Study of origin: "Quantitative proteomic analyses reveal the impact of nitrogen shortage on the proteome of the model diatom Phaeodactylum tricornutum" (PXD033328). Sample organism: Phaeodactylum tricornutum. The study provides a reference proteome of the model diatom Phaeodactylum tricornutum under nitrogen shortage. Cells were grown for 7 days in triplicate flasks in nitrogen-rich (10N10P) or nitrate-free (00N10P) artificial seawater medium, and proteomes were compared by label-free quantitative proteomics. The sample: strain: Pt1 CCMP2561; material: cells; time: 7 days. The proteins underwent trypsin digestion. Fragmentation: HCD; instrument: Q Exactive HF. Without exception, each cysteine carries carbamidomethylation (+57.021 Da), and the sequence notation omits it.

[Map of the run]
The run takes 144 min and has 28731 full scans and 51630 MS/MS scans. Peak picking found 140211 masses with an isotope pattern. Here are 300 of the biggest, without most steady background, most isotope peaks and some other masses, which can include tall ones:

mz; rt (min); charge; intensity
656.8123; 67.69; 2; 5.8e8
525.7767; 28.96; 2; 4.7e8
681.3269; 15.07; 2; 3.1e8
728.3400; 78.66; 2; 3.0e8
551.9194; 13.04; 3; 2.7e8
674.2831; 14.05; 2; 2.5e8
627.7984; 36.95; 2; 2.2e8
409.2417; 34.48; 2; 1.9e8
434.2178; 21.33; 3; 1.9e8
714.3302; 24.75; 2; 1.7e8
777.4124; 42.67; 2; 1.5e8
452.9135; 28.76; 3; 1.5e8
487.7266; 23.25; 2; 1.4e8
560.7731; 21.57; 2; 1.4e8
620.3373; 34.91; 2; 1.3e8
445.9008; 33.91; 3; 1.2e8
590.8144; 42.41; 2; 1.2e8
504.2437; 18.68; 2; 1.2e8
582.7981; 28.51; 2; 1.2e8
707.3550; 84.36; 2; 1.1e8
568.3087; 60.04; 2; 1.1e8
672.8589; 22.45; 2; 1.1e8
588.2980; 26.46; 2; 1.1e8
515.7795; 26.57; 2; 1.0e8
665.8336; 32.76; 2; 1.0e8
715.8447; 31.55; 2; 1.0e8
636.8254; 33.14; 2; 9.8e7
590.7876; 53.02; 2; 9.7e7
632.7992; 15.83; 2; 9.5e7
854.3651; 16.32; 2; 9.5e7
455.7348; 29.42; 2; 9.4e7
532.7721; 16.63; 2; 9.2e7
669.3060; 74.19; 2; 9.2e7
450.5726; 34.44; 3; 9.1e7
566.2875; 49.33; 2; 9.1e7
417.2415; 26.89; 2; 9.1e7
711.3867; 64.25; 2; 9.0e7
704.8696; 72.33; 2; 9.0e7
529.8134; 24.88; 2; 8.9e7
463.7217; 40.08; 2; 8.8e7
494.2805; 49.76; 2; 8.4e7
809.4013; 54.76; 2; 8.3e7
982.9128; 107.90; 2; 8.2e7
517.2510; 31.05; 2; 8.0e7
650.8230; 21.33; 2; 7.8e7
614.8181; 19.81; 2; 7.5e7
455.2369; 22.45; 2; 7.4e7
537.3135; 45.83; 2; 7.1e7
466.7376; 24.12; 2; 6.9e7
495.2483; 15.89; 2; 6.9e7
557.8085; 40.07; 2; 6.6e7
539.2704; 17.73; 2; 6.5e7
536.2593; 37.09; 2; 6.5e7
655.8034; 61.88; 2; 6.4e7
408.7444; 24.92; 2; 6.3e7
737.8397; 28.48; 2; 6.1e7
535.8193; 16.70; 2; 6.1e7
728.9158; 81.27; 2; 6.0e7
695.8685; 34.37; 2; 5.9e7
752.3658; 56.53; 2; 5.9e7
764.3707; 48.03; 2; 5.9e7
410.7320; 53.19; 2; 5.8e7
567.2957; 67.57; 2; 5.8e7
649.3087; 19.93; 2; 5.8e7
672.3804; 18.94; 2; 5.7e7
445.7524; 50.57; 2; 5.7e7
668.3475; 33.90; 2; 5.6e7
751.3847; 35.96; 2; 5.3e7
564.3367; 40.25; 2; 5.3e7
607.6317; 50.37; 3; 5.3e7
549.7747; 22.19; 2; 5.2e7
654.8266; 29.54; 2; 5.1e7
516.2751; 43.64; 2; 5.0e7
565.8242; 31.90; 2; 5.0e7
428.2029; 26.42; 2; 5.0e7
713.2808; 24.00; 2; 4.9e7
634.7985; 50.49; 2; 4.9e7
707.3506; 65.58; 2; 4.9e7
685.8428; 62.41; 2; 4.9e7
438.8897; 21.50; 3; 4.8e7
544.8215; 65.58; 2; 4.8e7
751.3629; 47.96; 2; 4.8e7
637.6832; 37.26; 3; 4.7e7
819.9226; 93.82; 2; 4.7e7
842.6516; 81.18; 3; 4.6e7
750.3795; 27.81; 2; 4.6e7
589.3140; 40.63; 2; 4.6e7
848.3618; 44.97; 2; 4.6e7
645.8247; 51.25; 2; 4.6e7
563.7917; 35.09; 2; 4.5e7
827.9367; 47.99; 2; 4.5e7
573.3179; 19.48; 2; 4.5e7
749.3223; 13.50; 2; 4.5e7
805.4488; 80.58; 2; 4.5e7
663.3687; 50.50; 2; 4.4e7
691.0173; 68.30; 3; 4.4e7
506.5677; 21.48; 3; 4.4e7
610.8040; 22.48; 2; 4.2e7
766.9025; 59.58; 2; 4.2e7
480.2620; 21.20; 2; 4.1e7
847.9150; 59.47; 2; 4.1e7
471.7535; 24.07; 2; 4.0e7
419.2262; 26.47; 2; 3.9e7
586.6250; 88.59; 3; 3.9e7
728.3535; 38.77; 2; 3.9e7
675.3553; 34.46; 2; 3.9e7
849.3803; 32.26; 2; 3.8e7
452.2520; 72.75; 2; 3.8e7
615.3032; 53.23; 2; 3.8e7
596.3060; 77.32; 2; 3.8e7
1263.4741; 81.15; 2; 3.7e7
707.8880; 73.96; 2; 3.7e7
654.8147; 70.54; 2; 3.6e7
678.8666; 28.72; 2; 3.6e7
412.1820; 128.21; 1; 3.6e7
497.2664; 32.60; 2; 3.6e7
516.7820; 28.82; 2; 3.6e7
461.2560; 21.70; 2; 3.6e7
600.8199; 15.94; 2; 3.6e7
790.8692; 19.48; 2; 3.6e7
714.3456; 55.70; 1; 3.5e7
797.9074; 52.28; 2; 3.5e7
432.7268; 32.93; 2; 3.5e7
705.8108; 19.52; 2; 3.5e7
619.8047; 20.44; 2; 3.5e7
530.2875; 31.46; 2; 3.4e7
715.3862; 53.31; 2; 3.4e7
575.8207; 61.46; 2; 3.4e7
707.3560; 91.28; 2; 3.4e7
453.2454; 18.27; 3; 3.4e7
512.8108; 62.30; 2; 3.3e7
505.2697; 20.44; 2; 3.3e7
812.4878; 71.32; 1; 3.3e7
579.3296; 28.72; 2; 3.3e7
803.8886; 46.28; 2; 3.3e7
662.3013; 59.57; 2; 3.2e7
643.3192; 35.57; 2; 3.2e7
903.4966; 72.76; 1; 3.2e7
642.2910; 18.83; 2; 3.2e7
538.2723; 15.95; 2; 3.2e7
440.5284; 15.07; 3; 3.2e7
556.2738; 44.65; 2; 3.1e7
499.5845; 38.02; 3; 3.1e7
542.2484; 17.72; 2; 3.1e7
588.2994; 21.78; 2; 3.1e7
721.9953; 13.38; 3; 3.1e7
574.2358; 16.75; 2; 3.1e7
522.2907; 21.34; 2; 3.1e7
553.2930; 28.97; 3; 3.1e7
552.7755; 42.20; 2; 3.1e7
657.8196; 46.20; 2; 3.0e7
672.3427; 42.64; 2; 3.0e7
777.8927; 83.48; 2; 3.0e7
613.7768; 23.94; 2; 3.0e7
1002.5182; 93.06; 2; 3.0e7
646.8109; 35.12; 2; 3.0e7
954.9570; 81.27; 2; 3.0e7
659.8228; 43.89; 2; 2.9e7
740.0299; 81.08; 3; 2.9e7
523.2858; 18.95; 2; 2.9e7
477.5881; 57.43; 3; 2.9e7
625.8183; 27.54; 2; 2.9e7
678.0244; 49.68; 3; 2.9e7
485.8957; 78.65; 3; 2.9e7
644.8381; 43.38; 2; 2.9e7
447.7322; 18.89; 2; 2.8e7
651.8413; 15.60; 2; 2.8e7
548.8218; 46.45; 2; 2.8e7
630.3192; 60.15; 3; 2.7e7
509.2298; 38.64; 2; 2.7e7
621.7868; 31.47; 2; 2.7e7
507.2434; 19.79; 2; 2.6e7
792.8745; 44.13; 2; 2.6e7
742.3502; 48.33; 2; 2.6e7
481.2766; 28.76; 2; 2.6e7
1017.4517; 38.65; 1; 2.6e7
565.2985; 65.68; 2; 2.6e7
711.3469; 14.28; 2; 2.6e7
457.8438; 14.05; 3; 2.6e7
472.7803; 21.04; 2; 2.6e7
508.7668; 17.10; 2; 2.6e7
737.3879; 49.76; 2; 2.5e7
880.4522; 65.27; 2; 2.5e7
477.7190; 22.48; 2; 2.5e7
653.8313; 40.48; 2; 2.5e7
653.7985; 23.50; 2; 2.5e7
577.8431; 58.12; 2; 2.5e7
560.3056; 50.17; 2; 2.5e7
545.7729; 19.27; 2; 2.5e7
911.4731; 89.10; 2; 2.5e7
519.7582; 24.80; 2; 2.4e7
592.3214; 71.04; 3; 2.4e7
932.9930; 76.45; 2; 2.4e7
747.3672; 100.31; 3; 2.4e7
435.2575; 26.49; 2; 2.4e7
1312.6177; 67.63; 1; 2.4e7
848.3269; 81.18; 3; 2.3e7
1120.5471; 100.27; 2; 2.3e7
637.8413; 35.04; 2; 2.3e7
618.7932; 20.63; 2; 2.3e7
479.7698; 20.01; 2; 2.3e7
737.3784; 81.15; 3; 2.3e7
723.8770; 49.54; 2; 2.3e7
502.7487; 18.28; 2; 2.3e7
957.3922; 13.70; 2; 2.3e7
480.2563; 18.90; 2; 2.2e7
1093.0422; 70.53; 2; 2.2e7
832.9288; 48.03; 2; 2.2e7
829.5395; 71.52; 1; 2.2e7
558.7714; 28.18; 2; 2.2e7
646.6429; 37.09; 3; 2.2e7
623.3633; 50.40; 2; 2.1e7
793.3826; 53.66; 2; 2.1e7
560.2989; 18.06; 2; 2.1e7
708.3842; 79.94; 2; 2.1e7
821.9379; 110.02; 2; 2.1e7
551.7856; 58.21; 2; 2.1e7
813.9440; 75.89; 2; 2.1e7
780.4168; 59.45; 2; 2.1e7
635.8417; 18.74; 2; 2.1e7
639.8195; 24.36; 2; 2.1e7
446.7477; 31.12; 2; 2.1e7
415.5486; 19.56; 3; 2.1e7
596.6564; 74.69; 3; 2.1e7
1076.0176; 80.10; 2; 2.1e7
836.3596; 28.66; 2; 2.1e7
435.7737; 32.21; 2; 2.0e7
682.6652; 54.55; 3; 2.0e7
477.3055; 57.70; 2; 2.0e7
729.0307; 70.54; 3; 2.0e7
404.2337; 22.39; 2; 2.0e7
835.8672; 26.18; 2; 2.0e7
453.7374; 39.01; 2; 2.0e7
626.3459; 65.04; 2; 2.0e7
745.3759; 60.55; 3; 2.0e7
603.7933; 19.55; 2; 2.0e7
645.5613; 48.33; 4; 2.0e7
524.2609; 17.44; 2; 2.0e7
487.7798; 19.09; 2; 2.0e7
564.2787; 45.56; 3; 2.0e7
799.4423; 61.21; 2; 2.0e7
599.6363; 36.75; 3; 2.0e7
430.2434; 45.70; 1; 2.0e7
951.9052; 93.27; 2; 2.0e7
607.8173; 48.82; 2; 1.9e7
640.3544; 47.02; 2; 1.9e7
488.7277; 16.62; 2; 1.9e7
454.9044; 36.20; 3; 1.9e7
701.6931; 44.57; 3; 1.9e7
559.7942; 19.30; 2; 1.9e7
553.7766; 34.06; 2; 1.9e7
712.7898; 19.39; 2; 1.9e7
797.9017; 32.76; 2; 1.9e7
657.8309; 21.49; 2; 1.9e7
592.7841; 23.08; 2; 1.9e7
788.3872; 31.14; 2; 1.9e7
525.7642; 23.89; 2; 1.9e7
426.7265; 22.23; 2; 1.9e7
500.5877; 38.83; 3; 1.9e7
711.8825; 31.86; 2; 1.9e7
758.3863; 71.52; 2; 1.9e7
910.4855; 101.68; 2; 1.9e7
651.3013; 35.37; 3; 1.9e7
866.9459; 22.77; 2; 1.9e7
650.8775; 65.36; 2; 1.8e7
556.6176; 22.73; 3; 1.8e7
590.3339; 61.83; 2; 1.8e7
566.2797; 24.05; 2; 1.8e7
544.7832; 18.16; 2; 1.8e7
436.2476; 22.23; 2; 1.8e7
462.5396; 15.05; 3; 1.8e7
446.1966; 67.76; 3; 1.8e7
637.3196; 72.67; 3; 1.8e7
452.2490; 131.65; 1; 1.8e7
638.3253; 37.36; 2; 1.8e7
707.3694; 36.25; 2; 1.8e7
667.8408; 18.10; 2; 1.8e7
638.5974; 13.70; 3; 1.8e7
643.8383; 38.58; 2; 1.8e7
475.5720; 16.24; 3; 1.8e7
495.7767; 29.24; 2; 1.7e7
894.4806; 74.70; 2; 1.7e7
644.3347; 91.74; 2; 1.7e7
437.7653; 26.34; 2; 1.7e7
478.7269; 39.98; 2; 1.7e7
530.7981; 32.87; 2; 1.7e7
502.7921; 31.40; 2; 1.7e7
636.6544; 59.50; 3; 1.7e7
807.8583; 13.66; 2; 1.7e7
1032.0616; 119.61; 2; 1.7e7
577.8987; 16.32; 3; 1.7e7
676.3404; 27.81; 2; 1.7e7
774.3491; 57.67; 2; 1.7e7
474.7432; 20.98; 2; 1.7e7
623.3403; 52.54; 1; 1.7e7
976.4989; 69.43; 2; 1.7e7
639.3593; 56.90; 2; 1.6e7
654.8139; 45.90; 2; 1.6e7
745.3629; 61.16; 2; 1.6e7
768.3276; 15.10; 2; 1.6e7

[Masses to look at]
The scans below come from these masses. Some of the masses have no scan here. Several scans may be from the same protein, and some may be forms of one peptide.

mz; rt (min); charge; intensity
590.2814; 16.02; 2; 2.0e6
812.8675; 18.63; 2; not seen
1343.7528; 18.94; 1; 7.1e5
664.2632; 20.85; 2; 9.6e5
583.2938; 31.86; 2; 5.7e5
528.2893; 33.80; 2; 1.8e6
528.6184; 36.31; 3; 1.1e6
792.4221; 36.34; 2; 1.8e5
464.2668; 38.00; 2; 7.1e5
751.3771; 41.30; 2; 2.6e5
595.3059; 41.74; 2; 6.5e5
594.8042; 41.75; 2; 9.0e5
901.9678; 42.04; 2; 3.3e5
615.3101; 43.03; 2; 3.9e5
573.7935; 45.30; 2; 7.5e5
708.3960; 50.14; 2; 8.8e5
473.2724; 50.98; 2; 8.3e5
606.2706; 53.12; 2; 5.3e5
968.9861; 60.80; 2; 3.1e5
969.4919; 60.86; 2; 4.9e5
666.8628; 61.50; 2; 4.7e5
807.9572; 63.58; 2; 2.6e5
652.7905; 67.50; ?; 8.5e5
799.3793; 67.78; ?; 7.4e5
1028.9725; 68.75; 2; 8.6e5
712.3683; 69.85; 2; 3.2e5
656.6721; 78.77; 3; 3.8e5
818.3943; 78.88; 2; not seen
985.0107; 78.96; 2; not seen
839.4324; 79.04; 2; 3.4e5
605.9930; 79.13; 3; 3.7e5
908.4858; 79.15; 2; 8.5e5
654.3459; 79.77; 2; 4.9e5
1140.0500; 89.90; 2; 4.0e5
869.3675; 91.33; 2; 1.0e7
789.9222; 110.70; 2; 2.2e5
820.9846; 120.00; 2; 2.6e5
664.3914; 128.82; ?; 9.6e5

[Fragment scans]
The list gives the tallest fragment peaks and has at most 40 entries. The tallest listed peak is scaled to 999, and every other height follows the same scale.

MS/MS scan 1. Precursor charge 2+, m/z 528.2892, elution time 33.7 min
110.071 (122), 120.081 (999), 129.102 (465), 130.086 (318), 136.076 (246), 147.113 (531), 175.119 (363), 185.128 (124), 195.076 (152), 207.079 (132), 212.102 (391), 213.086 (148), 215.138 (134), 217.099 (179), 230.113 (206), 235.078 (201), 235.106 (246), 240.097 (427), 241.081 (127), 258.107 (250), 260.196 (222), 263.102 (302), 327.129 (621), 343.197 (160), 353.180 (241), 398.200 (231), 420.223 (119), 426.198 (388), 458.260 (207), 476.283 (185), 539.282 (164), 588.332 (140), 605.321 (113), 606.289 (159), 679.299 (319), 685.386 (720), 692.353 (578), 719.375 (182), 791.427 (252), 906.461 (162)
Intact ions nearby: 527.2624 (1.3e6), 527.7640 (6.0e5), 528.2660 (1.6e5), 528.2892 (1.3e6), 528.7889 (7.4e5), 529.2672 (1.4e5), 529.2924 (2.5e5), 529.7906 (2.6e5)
Fragment assignments:
y1-H2O: 129.102
y1-NH3: 130.086
y1: 147.113
a2: 230.113
b2-H2O: 240.097
b2-NH3: 241.081
b2: 258.107
y2: 260.196
internal PND: 327.129
y6++: 343.197
b3-H2O: 353.180
internal PNDV: 426.198
internal PNDVL: 539.282
y5: 588.332
b6-H2O: 679.299
y6: 685.386
Peptide: QEIPNDVLK, near certain
Source protein: Ornithine cyclodeaminase (PTTT1_LOCUS48547, A0A8J9X9H9)
Probable co-eluting peptide: FDVSESTIR [z=2] - y1 175.119, b2 263.102, y4 476.283, y5 605.321, y6 692.353, y7 791.427

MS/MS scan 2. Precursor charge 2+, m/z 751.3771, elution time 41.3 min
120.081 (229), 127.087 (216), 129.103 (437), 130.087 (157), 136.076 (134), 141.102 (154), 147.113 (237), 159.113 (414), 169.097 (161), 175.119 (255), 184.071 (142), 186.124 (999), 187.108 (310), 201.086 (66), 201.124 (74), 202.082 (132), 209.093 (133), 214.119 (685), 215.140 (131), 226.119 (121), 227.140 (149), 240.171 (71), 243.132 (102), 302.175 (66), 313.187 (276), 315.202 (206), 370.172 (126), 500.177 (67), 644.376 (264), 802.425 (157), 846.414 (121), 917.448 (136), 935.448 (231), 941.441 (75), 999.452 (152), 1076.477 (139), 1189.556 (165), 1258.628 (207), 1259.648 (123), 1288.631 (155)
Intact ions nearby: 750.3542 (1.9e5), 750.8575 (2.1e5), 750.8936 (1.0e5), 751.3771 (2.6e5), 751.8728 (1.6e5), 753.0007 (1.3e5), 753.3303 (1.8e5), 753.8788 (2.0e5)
Fragment assignments:
y1-H2O: 129.103
y1-NH3: 130.087
y1: 147.113
a2: 186.124
b2: 214.119
b3: 313.187
y9: 1076.477
y10: 1189.556
y11: 1288.631
Peptide: NVVLDEEEENAIK, very likely
Source protein: Obg-like ATPase homolog (PTTT1_LOCUS25621, A0A8J9T6V9)

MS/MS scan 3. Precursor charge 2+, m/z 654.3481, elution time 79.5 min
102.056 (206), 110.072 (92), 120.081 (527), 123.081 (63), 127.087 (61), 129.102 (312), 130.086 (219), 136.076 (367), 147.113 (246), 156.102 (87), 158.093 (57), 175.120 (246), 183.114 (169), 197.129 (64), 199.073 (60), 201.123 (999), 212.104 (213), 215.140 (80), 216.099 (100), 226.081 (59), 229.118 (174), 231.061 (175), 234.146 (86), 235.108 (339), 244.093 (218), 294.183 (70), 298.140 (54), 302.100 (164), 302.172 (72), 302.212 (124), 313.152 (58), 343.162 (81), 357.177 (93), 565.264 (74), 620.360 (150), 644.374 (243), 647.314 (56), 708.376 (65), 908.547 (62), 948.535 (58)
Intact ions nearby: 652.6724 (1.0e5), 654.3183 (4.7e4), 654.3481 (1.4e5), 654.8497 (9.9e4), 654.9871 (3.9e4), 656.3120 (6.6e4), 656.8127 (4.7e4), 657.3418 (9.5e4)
Fragment assignments:
imm(F): 120.081
y1-H2O: 129.102
y1-NH3: 130.086
y1: 147.113
y2: 234.146
a2: 235.108
y6-NH3++: 302.172
internal PNT: 313.152
y6: 620.360
y9: 948.535
Peptide: DFPNTLSSVLSK, likely
Source protein: Uncharacterized protein (PHATR_10567, B5Y4W1), if the peptide is right

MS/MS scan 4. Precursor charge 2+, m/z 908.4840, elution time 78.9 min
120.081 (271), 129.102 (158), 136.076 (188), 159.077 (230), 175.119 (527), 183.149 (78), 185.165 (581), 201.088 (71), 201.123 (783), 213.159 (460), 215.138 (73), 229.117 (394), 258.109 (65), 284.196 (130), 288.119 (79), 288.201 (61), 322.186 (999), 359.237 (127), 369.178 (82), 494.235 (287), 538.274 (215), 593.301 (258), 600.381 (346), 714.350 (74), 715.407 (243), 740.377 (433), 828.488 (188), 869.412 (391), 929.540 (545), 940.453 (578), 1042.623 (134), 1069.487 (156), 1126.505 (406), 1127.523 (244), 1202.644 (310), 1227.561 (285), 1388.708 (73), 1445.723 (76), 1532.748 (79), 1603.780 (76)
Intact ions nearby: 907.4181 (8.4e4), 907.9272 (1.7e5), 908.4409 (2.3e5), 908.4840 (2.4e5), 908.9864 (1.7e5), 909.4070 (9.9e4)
Fragment assignments:
internal AS: 159.077
y1: 175.119
a2: 185.165
internal LD-CO: 201.123
b2: 213.159
internal IT: 215.138
internal LD: 229.117
b3: 284.196
y2: 288.201
y3: 359.237
y5: 600.381
y6: 715.407
y7: 828.488
b9-H2O: 869.412
y8: 929.540
y9: 1042.623
y10: 1202.644
y12: 1388.708
y13: 1445.723
y14: 1532.748
y15: 1603.780
Peptide: IVASGGECITLDQLALR, near certain
Source protein: Large ribosomal subunit protein uL15/eL18 domain-containing protein (PTTT1_LOCUS36410, A0A8J9SA13)

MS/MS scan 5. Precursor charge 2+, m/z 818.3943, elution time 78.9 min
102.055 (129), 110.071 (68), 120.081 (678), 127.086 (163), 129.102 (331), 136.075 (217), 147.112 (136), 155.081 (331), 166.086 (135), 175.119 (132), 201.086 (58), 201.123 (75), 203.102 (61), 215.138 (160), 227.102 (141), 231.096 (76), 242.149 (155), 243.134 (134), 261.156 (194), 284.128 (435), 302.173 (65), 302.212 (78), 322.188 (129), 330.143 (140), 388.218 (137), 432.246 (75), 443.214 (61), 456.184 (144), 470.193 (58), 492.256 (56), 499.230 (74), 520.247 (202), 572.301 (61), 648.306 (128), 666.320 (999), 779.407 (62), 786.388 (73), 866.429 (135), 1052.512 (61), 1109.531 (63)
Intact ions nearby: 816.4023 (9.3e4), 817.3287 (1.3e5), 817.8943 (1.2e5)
Fragment assignments:
imm(E): 102.055
imm(H): 110.071
a2: 215.138
b2: 243.134
y4: 456.184
internal PIGDH: 520.247
y6-H2O: 648.306
y6: 666.320
y7: 779.407
y8: 866.429
y9: 1052.512
y10: 1109.531
Peptide: IEGPEGWSIPIGDHQ selected as M+1, near certain
Source protein: Branched-chain-amino-acid aminotransferase (PHATRDRAFT_43697, B7FT57)

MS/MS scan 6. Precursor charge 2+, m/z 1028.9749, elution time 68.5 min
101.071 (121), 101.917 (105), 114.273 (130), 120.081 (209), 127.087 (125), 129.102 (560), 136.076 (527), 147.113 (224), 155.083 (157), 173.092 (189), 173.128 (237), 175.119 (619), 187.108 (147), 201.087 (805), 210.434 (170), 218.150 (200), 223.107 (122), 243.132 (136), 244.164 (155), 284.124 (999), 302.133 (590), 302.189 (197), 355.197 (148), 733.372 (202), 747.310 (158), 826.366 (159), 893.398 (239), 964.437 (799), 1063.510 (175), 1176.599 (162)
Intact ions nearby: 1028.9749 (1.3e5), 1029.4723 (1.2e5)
Fragment assignments:
y1-H2O: 129.102
imm(Y): 136.076
y1: 147.113
a2: 173.092
internal VS: 187.108
b2: 201.087
y2: 218.150
internal EI: 243.132
b3-H2O: 284.124
b3: 302.133
y7: 733.372
y8: 893.398
y9: 964.437
y10: 1063.510
y11: 1176.599
Peptide: AETVSYDDLVACGSEIEAK, near certain
Source protein: Obg-like ATPase homolog (PTTT1_LOCUS25621, A0A8J9T6V9)

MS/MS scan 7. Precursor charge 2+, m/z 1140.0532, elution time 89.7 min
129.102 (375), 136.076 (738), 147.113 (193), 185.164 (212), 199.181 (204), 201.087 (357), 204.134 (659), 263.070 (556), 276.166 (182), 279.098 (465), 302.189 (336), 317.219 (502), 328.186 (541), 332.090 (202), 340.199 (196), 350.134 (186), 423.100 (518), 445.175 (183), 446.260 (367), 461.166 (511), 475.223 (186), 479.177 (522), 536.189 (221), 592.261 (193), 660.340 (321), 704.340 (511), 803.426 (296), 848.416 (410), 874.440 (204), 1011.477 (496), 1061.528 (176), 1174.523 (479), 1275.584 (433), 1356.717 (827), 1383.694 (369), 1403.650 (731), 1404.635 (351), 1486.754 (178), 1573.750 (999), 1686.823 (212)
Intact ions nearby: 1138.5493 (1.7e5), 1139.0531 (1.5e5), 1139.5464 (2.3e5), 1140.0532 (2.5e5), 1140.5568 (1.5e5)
Fragment assignments:
imm(Y): 136.076
b2: 201.087
y2: 276.166
internal YD: 279.098
internal AYD: 350.134
b4-H2O: 461.166
b4: 479.177
b5: 592.261
y6: 660.340
y8: 848.416
y9: 1011.477
y10: 1174.523
y11: 1275.584
y12: 1403.650
y14: 1573.750
y15: 1686.823
Peptide: EAYDILGLQTYYTSGPTETR selected as M+1, near certain
Source protein: Obg-like ATPase homolog (PTTT1_LOCUS25621, A0A8J9T6V9)

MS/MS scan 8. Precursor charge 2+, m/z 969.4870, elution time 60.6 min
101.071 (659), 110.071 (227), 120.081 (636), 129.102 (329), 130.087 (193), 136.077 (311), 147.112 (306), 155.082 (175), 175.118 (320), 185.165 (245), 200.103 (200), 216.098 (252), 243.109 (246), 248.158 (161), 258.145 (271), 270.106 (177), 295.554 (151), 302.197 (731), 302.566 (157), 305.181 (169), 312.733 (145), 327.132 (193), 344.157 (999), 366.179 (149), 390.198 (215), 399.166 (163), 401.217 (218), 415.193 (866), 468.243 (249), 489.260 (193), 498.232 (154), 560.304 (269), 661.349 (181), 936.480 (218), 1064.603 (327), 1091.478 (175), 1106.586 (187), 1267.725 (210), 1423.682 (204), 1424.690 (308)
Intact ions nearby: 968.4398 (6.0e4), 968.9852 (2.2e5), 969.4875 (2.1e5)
Fragment assignments:
imm(Q): 101.071
imm(F): 120.081
y1-H2O: 129.102
y1-NH3: 130.087
y1: 147.112
internal QA: 200.103
b2: 216.098
internal NQ: 243.109
y2-NH3: 258.145
b3-NH3: 327.132
b3: 344.157
y3: 390.198
b4: 415.193
y5: 560.304
y6: 661.349
y8: 936.480
y10: 1106.586
Peptide: TNQAVTSEGLFQTAVDQK selected as M+1, near certain
Source protein: Uncharacterized protein (PHATRDRAFT_45479, B7FXU4)

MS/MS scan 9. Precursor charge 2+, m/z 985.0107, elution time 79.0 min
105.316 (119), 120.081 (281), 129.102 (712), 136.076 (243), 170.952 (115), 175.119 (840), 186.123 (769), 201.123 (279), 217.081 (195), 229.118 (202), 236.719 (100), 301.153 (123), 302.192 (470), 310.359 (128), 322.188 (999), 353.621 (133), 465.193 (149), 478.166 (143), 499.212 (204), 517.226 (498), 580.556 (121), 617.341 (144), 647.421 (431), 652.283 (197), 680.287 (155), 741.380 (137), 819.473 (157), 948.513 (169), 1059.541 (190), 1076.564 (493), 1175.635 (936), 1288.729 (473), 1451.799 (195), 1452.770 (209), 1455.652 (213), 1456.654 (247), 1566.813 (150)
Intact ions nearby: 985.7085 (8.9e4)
Fragment assignments:
imm(F): 120.081
imm(Y): 136.076
y1: 175.119
internal GK: 186.123
b2: 217.081
y2: 322.188
b5-H2O: 499.212
b5: 517.226
y5: 647.421
b12-H2O++: 652.283
b6: 680.287
y7: 819.473
y8: 948.513
y9-NH3: 1059.541
y9: 1076.564
y10: 1175.635
y11: 1288.729
y12: 1451.799
y13: 1566.813
Peptide: SEGKDYIVQEGDVILFR selected as M+1, near certain
Source protein: Obg-like ATPase homolog (PTTT1_LOCUS25621, A0A8J9T6V9)

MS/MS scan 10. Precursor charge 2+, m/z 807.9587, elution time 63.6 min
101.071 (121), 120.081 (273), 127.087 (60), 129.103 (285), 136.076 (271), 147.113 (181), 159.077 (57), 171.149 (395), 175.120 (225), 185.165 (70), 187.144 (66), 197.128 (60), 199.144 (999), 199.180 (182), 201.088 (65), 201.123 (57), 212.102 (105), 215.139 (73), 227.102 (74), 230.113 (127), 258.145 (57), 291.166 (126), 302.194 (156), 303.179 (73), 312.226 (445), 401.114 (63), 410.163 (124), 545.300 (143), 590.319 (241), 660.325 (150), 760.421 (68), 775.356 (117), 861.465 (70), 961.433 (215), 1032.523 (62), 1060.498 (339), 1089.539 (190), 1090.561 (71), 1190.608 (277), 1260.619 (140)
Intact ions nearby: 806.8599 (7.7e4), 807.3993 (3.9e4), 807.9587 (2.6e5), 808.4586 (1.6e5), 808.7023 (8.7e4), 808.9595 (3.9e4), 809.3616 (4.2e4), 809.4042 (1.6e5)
Fragment assignments:
y1-H2O: 129.103
y1: 147.113
internal TG: 159.077
a2: 171.149
internal IT-CO: 187.144
internal IT-H2O: 197.128
b2: 199.144
internal IT: 215.139
y3: 291.166
b3: 312.226
y6: 590.319
y8: 760.421
y9: 861.465
y11: 1032.523
y12: 1089.539
y13: 1190.608
Peptide: VVLITGGNTGLGLESGK, near certain
Source protein: Uncharacterized protein (PHATR_10567, B5Y4W1)

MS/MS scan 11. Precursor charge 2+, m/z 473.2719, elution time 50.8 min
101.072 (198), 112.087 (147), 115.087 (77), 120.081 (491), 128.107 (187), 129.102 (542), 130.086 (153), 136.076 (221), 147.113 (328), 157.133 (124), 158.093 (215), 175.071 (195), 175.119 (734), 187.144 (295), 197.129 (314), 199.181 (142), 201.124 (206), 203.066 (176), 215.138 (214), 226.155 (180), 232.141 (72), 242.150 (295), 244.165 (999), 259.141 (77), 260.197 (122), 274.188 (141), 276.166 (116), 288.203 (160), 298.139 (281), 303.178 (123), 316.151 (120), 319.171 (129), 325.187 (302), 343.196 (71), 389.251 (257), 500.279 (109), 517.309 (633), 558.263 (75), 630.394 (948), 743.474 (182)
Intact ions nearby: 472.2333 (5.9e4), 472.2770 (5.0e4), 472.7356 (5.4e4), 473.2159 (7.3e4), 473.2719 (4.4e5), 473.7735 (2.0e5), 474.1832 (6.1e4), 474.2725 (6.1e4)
Fragment assignments:
imm(Q): 101.072
imm(R-NH3): 112.087
y1-NH3: 158.093
a2: 175.071
y1: 175.119
b2: 203.066
y2-NH3: 259.141
y2: 276.166
b3-H2O: 298.139
b3: 316.151
internal QLT-H2O: 325.187
internal QLT: 343.196
y3: 389.251
y4-NH3: 500.279
y4: 517.309
y5: 630.394
y6: 743.474
Peptide: DSILQLTR, near certain
Source protein: Branched-chain-amino-acid aminotransferase (PHATRDRAFT_43697, B7FT57)

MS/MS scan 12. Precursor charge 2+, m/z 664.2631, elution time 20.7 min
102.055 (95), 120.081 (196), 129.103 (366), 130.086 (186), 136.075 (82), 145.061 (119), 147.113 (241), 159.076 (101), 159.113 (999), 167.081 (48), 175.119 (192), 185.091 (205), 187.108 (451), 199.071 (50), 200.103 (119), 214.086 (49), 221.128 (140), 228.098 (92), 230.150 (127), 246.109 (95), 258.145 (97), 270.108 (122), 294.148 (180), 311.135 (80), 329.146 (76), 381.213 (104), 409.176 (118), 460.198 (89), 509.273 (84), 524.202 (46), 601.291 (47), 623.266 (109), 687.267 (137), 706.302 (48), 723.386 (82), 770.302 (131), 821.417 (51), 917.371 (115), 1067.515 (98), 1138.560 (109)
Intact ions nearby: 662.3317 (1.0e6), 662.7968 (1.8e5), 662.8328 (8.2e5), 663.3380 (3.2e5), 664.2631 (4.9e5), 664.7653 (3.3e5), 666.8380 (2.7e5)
Fragment assignments:
imm(F): 120.081
y1-H2O: 129.103
y1-NH3: 130.086
imm(Y): 136.075
b2: 145.061
y1: 147.113
b3-H2O: 228.098
y2-CH4SO: 230.150
b3: 246.109
y2: 294.148
b4-H2O: 329.146
y3: 409.176
y4: 524.202
y5-CH4SO: 623.266
y5: 687.267
y6-CH4SO: 770.302
y7-CH4SO: 917.371
Peptide: SGTTFM[+15.9949]YDDM[+15.9949]K, near certain
Source protein: Ubiquitin extension protein 3 (UBI3, B7FY02)

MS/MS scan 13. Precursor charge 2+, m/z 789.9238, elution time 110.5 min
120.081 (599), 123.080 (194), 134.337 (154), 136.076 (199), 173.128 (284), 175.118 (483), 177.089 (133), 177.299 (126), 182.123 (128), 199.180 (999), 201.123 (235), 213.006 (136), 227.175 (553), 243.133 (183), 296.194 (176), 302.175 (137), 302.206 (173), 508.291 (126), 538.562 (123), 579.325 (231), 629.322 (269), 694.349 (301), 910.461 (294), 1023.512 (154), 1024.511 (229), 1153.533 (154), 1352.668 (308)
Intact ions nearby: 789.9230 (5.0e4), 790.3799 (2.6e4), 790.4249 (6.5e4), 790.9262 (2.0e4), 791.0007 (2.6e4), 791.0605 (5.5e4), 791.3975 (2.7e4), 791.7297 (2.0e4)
Fragment assignments:
imm(F): 120.081
internal LS-CO: 173.128
y1: 175.118
a2: 199.180
internal LS: 201.123
b2: 227.175
internal LE: 243.133
b3-H2O: 296.194
y4: 508.291
y5: 579.325
y6: 694.349
y9: 1023.512
y12: 1352.668
Peptide: LLSLETLDDAFSVR, very likely
Source protein: Uncharacterized protein (PHATRDRAFT_45479, B7FXU4)

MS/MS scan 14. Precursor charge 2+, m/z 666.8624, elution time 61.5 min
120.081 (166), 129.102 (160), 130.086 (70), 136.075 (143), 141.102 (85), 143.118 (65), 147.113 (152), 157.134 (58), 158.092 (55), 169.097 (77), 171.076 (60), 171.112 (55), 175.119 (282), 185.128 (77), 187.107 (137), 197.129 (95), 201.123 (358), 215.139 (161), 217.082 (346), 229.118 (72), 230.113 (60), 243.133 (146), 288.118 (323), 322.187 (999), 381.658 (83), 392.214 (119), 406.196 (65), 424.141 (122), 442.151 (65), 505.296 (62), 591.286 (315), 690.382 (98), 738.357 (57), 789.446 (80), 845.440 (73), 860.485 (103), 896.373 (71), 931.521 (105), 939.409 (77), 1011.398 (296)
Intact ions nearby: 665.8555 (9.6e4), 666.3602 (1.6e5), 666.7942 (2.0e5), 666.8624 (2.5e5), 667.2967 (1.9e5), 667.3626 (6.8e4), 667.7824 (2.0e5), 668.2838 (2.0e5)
Fragment assignments:
y1-H2O: 129.102
y1-NH3: 130.086
y1: 147.113
b2: 217.082
b3: 288.118
y4: 392.214
y5: 505.296
y7: 690.382
y8: 789.446
y9: 860.485
y10: 931.521
Peptide: TDALAAVANLSGTK selected as M+1, near certain
Source protein: Nuclear cap-binding protein subunit 2 (PTTT1_LOCUS7981, A0A8J9S148)

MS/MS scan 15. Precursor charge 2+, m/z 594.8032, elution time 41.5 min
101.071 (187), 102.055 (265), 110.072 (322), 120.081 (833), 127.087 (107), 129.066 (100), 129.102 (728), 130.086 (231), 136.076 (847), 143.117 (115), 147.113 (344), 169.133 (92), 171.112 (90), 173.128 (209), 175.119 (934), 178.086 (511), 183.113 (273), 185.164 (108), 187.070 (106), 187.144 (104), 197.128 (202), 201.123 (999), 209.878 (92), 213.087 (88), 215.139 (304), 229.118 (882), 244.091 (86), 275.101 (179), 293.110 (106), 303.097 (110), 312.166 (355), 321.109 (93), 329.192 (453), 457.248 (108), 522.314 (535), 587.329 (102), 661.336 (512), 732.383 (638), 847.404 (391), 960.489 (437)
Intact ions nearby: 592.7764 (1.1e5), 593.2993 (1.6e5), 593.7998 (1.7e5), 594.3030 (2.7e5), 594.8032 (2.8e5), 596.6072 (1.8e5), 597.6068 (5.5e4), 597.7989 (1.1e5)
Fragment assignments:
imm(Q): 101.071
imm(E): 102.055
imm(F): 120.081
internal AG: 129.066
y1: 175.119
internal DA: 187.070
a2: 201.123
b2: 229.118
internal DAG: 244.091
y3-NH3: 312.166
y3: 329.192
y4: 457.248
y6: 661.336
y7: 732.383
y8: 847.404
y9: 960.489
Peptide: VELDAGFQPGR, near certain
Source protein: Nuclear cap-binding protein subunit 2 (PTTT1_LOCUS7981, A0A8J9S148)

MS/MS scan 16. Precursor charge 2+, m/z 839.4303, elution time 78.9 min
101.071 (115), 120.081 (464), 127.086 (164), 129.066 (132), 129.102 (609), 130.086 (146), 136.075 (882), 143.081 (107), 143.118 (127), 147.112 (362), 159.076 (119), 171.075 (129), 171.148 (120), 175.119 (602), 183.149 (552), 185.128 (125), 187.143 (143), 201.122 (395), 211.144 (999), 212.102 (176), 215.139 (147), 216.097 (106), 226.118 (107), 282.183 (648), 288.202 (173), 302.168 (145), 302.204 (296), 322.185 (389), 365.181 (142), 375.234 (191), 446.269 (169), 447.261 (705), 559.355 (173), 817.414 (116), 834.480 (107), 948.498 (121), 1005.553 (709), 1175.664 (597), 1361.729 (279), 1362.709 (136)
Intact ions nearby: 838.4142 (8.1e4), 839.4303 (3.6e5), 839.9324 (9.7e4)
Fragment assignments:
a2: 101.071
imm(F): 120.081
b2: 129.066
y1: 175.119
b3: 216.097
y2: 288.202
y3: 375.234
y4: 446.269
y5: 559.355
y7: 834.480
y9: 1005.553
y11: 1175.664
y13: 1361.729
Peptide: GASTGEGLGNQFLASIR, near certain
Source protein: Obg-like ATPase homolog (PTTT1_LOCUS25621, A0A8J9T6V9)

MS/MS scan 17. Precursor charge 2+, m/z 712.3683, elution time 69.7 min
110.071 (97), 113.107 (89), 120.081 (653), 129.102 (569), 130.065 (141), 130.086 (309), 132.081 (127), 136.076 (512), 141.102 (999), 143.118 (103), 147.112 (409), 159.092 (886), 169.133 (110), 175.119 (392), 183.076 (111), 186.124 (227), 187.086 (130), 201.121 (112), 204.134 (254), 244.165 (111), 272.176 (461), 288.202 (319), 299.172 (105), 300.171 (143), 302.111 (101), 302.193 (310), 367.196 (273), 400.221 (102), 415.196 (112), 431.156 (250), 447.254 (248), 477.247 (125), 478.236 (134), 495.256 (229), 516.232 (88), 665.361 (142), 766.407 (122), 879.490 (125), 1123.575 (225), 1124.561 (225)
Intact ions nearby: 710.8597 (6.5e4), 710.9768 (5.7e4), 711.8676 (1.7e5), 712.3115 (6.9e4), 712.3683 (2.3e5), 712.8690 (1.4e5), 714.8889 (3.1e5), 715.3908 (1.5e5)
Fragment assignments:
y1-H2O: 129.102
y1-NH3: 130.086
imm(Y): 136.076
y1: 147.112
imm(W): 159.092
y2-H2O: 186.124
y2: 204.134
a2: 272.176
internal GIQ: 299.172
b2: 300.171
internal WD: 302.111
y3: 367.196
internal TGIQ: 400.221
b3: 415.196
internal WDE: 431.156
y4-H2O: 477.247
y4-NH3: 478.236
y4: 495.256
y6: 665.361
y7: 766.407
y8: 879.490
y10: 1123.575
Peptide: IWDEITGIQYGK selected as M+1, near certain
Source protein: Branched-chain-amino-acid aminotransferase (PHATRDRAFT_43697, B7FT57)

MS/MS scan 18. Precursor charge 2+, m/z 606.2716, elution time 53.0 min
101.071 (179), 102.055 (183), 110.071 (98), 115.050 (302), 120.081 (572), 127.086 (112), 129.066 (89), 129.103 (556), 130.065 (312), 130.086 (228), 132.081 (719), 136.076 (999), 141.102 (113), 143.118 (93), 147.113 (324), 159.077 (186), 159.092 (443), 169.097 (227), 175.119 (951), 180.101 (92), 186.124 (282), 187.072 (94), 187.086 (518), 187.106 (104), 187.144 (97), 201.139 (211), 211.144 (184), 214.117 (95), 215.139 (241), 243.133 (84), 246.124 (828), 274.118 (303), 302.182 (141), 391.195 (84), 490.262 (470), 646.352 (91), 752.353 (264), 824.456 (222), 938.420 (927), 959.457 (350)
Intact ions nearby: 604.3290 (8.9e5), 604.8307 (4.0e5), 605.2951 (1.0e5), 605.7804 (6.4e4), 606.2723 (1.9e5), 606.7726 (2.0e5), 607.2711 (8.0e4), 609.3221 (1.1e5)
Fragment assignments:
imm(E): 102.055
imm(F): 120.081
imm(W): 159.092
y1: 175.119
a2: 246.124
b2: 274.118
y3: 391.195
y4: 490.262
y6: 752.353
y8: 938.420
Peptide: SWGEFDVSER, near certain
Source protein: Branched-chain-amino-acid aminotransferase (PHATRDRAFT_43697, B7FT57)

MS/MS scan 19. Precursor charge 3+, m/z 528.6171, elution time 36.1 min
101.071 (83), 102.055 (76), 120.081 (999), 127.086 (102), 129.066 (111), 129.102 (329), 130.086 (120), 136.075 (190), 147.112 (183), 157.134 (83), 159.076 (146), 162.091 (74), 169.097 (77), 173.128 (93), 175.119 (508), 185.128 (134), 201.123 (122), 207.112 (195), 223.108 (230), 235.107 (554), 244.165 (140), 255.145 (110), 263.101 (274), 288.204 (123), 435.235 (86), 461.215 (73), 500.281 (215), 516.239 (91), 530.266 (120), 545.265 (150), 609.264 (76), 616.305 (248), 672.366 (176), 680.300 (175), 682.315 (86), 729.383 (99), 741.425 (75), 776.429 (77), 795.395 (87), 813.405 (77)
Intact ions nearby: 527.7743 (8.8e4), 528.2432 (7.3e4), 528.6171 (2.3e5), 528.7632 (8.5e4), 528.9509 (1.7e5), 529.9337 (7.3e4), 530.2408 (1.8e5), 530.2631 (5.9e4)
Fragment assignments:
a1: 102.055
y1: 175.119
y4: 500.281
y6: 672.366
b6-H2O: 682.315
b7-H2O: 795.395
b7: 813.405
Peptide: ETSRPELVTAPLDR, very likely
Source protein: Branched-chain-amino-acid aminotransferase (PHATRDRAFT_43697, B7FT57)

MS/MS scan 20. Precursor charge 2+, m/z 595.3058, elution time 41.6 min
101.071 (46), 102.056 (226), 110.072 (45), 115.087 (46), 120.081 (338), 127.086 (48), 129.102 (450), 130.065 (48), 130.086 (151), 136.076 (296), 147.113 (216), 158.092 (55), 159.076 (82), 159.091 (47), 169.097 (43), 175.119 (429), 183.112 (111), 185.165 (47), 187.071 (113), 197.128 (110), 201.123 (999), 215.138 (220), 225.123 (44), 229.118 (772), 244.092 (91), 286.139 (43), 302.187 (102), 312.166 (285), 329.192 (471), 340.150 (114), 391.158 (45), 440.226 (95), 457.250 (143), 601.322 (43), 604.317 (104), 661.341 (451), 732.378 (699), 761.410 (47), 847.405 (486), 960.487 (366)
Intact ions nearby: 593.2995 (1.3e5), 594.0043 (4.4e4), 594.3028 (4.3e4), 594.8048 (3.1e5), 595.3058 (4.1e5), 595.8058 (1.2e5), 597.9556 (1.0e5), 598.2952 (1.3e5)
Fragment assignments:
imm(Q): 101.071
imm(E): 102.056
imm(F): 120.081
y1-NH3: 158.092
internal DA-CO: 159.076
y1: 175.119
internal DA: 187.071
a2: 201.123
b2: 229.118
internal DAG: 244.092
y3-NH3: 312.166
y3: 329.192
internal DAGF: 391.158
y4-NH3: 440.226
y4: 457.250
y5: 604.317
y6: 661.341
y7: 732.378
y8: 847.405
y9: 960.487
Peptide: VELDAGFQPGR selected as M+1, near certain
Source protein: Nuclear cap-binding protein subunit 2 (PTTT1_LOCUS7981, A0A8J9S148)

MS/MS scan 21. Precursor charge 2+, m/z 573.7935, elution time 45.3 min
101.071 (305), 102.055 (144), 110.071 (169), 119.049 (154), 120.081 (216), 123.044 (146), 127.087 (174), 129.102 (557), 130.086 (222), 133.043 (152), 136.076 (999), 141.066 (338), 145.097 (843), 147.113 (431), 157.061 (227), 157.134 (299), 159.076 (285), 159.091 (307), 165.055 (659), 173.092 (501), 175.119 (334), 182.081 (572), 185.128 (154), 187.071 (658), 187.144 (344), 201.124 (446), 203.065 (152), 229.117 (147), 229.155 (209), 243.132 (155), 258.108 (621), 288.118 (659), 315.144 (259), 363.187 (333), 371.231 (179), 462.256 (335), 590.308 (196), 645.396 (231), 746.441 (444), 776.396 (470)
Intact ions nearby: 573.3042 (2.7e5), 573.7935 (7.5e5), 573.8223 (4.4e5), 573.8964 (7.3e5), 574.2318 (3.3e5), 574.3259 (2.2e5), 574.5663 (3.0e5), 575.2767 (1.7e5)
Fragment assignments:
imm(Q): 101.071
imm(E): 102.055
y1-H2O: 129.102
y1-NH3: 130.086
y1: 147.113
a2: 159.076
imm(W): 159.091
b2: 187.071
b3: 258.108
y3: 363.187
y4: 462.256
y5: 590.308
y6: 776.396
Peptide: ADALWQVSEK, near certain
Source protein: Uncharacterized protein (PHATR_10567, B5Y4W1)

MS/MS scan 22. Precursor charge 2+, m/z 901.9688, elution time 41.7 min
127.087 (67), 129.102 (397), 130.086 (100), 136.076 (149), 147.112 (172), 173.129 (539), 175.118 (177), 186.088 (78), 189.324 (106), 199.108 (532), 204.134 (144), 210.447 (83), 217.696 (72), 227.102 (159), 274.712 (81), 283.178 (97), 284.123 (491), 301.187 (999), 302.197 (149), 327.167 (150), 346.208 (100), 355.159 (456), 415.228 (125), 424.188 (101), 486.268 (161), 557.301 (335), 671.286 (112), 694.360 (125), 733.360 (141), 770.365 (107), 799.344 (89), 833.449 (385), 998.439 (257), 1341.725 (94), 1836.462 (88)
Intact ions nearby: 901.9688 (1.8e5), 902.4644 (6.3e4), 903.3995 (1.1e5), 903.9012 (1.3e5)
Fragment assignments:
y1-H2O: 129.102
y1-NH3: 130.086
imm(Y): 136.076
y1: 147.112
a2: 173.129
internal AN: 186.088
internal PE-CO: 199.108
y2: 204.134
internal PE: 227.102
y3-H2O: 283.178
internal PEG: 284.123
y3: 301.187
internal PEGA: 355.159
y4: 415.228
y5: 486.268
y6: 557.301
y8: 833.449
Peptide: TVPEGASTQVYLAANPGK, very likely
Source protein: Uncharacterized protein (PHATR_10567, B5Y4W1)

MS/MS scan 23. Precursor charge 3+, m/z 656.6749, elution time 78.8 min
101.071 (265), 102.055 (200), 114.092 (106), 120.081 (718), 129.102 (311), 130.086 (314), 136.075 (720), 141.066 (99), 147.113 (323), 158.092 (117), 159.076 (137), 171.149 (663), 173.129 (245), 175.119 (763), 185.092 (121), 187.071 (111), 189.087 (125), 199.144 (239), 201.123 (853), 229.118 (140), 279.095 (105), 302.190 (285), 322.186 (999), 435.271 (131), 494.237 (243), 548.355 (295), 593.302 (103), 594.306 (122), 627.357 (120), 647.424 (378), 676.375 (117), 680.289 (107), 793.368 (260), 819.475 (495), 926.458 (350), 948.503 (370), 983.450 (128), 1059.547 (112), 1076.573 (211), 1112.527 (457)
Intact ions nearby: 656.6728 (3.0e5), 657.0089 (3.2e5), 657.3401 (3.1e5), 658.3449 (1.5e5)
Fragment assignments:
imm(Q): 101.071
imm(E): 102.055
imm(F): 120.081
imm(Y): 136.075
y1-NH3: 158.092
internal EG-CO: 159.076
y1: 175.119
internal EG: 187.071
a2: 189.087
internal DY: 279.095
y2: 322.186
y3: 435.271
y4: 548.355
y5: 647.424
b6: 680.289
b7: 793.368
y7: 819.475
y9-NH3: 1059.547
y9: 1076.573
Peptide: SEGKDYIVQEGDVILFR, near certain
Source protein: Obg-like ATPase homolog (PTTT1_LOCUS25621, A0A8J9T6V9)

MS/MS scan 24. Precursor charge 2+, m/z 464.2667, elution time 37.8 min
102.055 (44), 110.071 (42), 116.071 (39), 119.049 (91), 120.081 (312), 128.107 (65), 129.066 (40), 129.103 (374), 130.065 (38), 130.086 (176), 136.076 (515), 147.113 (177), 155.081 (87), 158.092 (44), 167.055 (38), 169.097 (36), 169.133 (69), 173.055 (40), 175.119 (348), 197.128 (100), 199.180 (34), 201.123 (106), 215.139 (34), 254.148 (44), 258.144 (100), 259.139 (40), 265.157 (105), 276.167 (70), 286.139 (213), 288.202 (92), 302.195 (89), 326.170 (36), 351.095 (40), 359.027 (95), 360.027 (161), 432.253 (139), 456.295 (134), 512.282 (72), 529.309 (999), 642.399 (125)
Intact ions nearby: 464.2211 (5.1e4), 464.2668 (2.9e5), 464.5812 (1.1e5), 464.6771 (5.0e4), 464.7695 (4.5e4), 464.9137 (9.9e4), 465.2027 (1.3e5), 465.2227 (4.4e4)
Fragment assignments:
internal PG: 155.081
y1-NH3: 158.092
b2: 173.055
y1: 175.119
internal VT: 201.123
internal PGV: 254.148
a3: 258.144
y2-NH3: 259.139
y5++: 265.157
y2: 276.167
b3: 286.139
y4: 432.253
y5-NH3: 512.282
y5: 529.309
y6: 642.399
Peptide: GDILPGVTR, near certain
Source protein: Branched-chain-amino-acid aminotransferase (PHATRDRAFT_43697, B7FT57)

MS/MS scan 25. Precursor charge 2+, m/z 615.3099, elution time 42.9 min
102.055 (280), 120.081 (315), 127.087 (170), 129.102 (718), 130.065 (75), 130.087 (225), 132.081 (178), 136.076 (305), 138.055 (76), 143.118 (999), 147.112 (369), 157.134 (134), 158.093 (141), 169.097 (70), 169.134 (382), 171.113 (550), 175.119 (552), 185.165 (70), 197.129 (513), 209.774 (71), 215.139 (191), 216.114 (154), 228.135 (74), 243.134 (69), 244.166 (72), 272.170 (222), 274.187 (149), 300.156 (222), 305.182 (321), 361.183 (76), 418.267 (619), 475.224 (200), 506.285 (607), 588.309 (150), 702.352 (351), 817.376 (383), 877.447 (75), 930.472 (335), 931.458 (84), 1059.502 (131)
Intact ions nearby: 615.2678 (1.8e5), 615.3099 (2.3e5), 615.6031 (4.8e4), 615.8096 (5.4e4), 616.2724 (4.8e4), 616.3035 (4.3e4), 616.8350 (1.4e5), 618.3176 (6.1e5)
Fragment assignments:
imm(E): 102.055
a2: 143.118
y1-NH3: 158.093
b2: 171.113
y1: 175.119
b3: 300.156
y3: 361.183
y4: 475.224
y5: 588.309
y6: 702.352
y7: 817.376
y8: 930.472
y9: 1059.502
Peptide: GIELDNLNGER, toss-up; GLELDNLNGER, toss-up
These differ only by I and L, which have the same mass.
Source protein: Uncharacterized protein (PHATR_10567, B5Y4W1)

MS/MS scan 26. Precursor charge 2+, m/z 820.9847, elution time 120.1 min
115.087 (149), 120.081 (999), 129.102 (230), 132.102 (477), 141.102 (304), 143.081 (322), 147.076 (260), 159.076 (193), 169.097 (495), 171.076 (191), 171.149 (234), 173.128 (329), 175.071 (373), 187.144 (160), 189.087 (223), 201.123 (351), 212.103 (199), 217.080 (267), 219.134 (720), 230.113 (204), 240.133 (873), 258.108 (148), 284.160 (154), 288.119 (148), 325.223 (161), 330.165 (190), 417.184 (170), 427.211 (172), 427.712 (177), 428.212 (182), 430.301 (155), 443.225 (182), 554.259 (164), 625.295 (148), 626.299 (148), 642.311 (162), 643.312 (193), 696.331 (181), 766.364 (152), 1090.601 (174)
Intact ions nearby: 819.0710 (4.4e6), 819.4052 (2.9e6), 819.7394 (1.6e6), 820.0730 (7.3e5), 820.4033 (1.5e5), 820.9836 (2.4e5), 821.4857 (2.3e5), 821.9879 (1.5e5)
Fragment assignments:
imm(F): 120.081
y1-H2O: 129.102
a2: 171.149
y4: 430.301
y10: 1090.601
Peptide: VVPAALEFVDVAGLIK, toss-up
Source protein: Obg-like ATPase homolog (PTTT1_LOCUS25621, A0A8J9T6V9), if the peptide is right

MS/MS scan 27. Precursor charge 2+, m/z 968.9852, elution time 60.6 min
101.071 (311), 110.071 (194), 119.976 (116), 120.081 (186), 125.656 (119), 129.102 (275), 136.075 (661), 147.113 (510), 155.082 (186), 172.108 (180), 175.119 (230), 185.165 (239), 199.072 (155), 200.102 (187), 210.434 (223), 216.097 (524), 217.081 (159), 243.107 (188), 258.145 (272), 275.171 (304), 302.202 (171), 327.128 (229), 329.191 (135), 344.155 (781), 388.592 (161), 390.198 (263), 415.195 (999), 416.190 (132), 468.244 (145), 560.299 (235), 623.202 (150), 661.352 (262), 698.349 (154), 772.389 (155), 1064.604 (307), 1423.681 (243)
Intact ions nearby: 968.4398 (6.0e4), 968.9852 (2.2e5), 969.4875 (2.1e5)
Fragment assignments:
imm(Q): 101.071
imm(F): 120.081
y1-H2O: 129.102
y1: 147.113
internal QA-CO: 172.108
b2-NH3: 199.072
internal QA: 200.102
b2: 216.097
internal SE: 217.081
internal NQ: 243.107
y2-NH3: 258.145
y2: 275.171
b3-NH3: 327.128
b3: 344.155
y3: 390.198
b4: 415.195
y5: 560.299
y6: 661.352
y7-NH3: 772.389
Peptide: TNQAVTSEGLFQTAVDQK, near certain
Source protein: Uncharacterized protein (PHATRDRAFT_45479, B7FXU4)

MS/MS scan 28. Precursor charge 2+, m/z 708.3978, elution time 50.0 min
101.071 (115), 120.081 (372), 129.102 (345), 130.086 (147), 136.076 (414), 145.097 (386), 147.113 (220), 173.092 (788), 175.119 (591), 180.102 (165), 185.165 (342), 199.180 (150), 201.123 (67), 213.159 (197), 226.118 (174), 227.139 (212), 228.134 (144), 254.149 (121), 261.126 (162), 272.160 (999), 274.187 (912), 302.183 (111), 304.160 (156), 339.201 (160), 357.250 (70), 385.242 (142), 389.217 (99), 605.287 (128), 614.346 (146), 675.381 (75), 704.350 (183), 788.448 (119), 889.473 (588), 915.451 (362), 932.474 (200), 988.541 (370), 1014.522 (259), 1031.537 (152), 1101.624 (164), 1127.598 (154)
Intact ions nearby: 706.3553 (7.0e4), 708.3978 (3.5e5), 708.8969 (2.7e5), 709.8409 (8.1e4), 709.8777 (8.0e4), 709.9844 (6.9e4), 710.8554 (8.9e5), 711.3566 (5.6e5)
Fragment assignments:
a2: 145.097
b2: 173.092
y1: 175.119
internal VI-CO: 185.165
internal VT: 201.123
internal VI: 213.159
b3-H2O: 254.149
b3: 272.160
y2: 274.187
a4: 357.250
b4: 385.242
y3: 389.217
y5: 605.287
y6: 704.350
y8-NH3: 915.451
y8: 932.474
y9-NH3: 1014.522
y9: 1031.537
y10-NH3: 1127.598
Peptide: TAVIVGK[+43.0058]VTDDVR, very likely
Source protein: Large ribosomal subunit protein uL15/eL18 domain-containing protein (PTTT1_LOCUS36410, A0A8J9SA13)

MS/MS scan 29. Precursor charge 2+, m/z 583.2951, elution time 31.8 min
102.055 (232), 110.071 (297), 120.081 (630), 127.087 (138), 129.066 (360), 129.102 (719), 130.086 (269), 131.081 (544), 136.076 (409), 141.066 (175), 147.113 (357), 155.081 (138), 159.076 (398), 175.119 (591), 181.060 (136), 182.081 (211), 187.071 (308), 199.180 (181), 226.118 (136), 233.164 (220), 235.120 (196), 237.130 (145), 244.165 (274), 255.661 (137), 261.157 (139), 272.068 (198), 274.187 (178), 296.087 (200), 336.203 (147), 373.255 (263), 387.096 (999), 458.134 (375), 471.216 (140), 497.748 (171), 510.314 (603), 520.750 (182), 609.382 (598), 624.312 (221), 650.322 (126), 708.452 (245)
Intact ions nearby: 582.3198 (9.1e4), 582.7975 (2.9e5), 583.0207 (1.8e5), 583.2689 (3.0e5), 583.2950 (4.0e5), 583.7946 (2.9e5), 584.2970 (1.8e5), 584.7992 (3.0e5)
Fragment assignments:
imm(H): 110.071
y1: 175.119
b2: 272.068
y2: 274.187
internal VVH: 336.203
y3: 373.255
b3: 387.096
b4: 458.134
y4: 510.314
y5: 609.382
y6: 708.452
Peptide: [-17.0265]-QCDAVVHVVR, near certain
Source protein: Obg-like ATPase homolog (PTTT1_LOCUS25621, A0A8J9T6V9)

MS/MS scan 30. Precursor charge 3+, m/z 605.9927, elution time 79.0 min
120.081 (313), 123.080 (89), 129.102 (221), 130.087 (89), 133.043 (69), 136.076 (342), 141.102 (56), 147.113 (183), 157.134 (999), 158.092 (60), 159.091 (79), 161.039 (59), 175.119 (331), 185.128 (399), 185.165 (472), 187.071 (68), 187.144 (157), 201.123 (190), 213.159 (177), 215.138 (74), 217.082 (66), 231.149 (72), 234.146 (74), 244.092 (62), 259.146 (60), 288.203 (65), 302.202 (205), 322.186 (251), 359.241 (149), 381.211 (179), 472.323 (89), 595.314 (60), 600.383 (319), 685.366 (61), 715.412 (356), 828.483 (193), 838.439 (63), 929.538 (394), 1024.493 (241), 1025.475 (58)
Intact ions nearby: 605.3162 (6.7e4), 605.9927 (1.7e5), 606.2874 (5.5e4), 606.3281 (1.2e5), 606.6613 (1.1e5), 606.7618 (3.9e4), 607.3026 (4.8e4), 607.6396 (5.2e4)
The same neutral mass as scan 4, in a different charge state and at about the same time. Shared peaks include scan 4's b2, y1, y2, y3, y5, y6 and y8.
Fragment assignments:
imm(C(cam)): 133.043
y1-NH3: 158.092
y1: 175.119
a2: 185.165
b2: 213.159
internal GGE: 244.092
y2: 288.203
y3: 359.241
y4: 472.323
y5: 600.383
y6: 715.412
y8: 929.538
Peptide: IVASGGECITLDQLALR, near certain
Source protein: Large ribosomal subunit protein uL15/eL18 domain-containing protein (PTTT1_LOCUS36410, A0A8J9SA13)

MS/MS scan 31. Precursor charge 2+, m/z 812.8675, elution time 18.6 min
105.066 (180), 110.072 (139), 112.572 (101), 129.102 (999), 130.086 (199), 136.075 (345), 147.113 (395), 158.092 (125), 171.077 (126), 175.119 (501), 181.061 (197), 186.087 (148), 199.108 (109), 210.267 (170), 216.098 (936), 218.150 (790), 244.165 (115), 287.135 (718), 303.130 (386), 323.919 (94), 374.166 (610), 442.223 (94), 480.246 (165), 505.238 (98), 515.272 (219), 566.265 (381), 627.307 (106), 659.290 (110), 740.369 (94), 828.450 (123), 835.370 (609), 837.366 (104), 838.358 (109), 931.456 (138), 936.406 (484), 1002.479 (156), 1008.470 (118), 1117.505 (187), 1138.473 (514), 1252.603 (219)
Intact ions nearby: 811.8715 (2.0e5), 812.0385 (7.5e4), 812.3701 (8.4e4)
Fragment assignments:
imm(Y): 136.075
y1-NH3: 158.092
b2-H2O: 171.077
y1: 175.119
internal TNA: 287.135
b3: 303.130
b4: 374.166
y4: 566.265
y7: 835.370
y8: 936.406
y10: 1138.473
Peptide: STNAISDTPGDNNYR, very likely
Source protein: Uncharacterized protein (PHATRDRAFT_50250, B7GDG3)

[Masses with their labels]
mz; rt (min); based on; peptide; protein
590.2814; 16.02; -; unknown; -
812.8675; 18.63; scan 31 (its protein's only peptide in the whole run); STNAISDTPGDNNYR; Uncharacterized protein (B7GDG3) (rests on one peptide)
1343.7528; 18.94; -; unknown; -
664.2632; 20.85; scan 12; SGTTFM[+15.9949]YDDM[+15.9949]K; UBI3
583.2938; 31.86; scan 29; [-17.0265]-QCDAVVHVVR; Obg-like ATPase homolog (A0A8J9T6V9)
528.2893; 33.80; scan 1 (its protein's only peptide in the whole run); QEIPNDVLK; Ornithine cyclodeaminase (A0A8J9X9H9) (rests on one peptide)
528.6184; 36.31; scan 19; ETSRPELVTAPLDR; Branched-chain-amino-acid aminotransferase (B7FT57)
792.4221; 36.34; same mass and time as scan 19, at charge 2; ETSRPELVTAPLDR; Branched-chain-amino-acid aminotransferase (B7FT57)
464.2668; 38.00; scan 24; GDILPGVTR; Branched-chain-amino-acid aminotransferase (B7FT57)
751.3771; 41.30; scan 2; NVVLDEEEENAIK; Obg-like ATPase homolog (A0A8J9T6V9)
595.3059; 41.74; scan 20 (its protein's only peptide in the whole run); VELDAGFQPGR selected as M+1; Nuclear cap-binding protein subunit 2 (A0A8J9S148) (rests on one peptide)
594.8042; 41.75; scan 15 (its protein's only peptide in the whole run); VELDAGFQPGR; Nuclear cap-binding protein subunit 2 (A0A8J9S148) (rests on one peptide)
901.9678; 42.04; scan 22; TVPEGASTQVYLAANPGK; Uncharacterized protein (B5Y4W1)
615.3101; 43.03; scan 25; GIELDNLNGER (I or L uncertain); Uncharacterized protein (B5Y4W1)
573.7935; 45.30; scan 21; ADALWQVSEK; Uncharacterized protein (B5Y4W1)
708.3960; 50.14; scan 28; TAVIVGK[+43.0058]VTDDVR; Large ribosomal subunit protein uL15/eL18 domain-containing protein (A0A8J9SA13)
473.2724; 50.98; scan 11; DSILQLTR; Branched-chain-amino-acid aminotransferase (B7FT57)
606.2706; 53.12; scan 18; SWGEFDVSER; Branched-chain-amino-acid aminotransferase (B7FT57)
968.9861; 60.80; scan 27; TNQAVTSEGLFQTAVDQK; Uncharacterized protein (B7FXU4)
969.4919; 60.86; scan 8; TNQAVTSEGLFQTAVDQK selected as M+1; Uncharacterized protein (B7FXU4)
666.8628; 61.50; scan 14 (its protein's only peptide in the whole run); TDALAAVANLSGTK selected as M+1; Nuclear cap-binding protein subunit 2 (A0A8J9S148) (rests on one peptide)
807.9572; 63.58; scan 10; VVLITGGNTGLGLESGK; Uncharacterized protein (B5Y4W1)
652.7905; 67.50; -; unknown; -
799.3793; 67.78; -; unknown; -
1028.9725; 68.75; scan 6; AETVSYDDLVACGSEIEAK; Obg-like ATPase homolog (A0A8J9T6V9)
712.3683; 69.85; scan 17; IWDEITGIQYGK selected as M+1; Branched-chain-amino-acid aminotransferase (B7FT57)
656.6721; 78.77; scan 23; SEGKDYIVQEGDVILFR; Obg-like ATPase homolog (A0A8J9T6V9)
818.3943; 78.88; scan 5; IEGPEGWSIPIGDHQ selected as M+1; Branched-chain-amino-acid aminotransferase (B7FT57)
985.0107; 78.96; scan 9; SEGKDYIVQEGDVILFR selected as M+1; Obg-like ATPase homolog (A0A8J9T6V9)
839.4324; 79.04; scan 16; GASTGEGLGNQFLASIR; Obg-like ATPase homolog (A0A8J9T6V9)
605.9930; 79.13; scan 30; IVASGGECITLDQLALR; Large ribosomal subunit protein uL15/eL18 domain-containing protein (A0A8J9SA13)
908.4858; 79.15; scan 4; IVASGGECITLDQLALR; Large ribosomal subunit protein uL15/eL18 domain-containing protein (A0A8J9SA13)
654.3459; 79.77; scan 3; DFPNTLSSVLSK (uncertain); Uncharacterized protein (B5Y4W1), if the peptide is right
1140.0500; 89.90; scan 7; EAYDILGLQTYYTSGPTETR selected as M+1; Obg-like ATPase homolog (A0A8J9T6V9)
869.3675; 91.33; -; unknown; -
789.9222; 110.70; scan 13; LLSLETLDDAFSVR; Uncharacterized protein (B7FXU4)
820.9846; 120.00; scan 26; VVPAALEFVDVAGLIK (uncertain); Obg-like ATPase homolog (A0A8J9T6V9), if the peptide is right
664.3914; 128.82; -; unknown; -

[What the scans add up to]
- Scans 2, 6, 7, 9, 16, 23 and 29: 6 peptides of Obg-like ATPase homolog (PTTT1_LOCUS25621, A0A8J9T6V9). These scans cover residues 39-65, 136-148, 231-250, 278-296 and 303-319 of its 322 residues. Scan 26 may belong here too.
- Scans 4, 28 and 30: 2 peptides of Large ribosomal subunit protein uL15/eL18 domain-containing protein (PTTT1_LOCUS36410, A0A8J9SA13). These scans cover residues 80-92 and 114-130 of its 192 residues.
- Scans 5, 11, 17, 18, 19 and 24: 6 peptides of Branched-chain-amino-acid aminotransferase (PHATRDRAFT_43697, B7FT57). These scans cover residues 237-277 and 330-356 of its 356 residues.
- Scans 8, 13 and 27: 2 peptides of Uncharacterized protein (PHATRDRAFT_45479, B7FXU4). These scans cover residues 201-214 and 351-368 of its 442 residues.
- Scans 10, 21, 22 and 25: 4 peptides of Uncharacterized protein (PHATR_10567, B5Y4W1). These scans cover residues 4-20, 154-164, 227-244 and 267-276 of its 284 residues. Scan 3 may belong here too.
- Scans 14, 15 and 20: 2 peptides of Nuclear cap-binding protein subunit 2 (PTTT1_LOCUS7981, A0A8J9S148). These scans cover residues 73-86 and 94-104 of its 127 residues.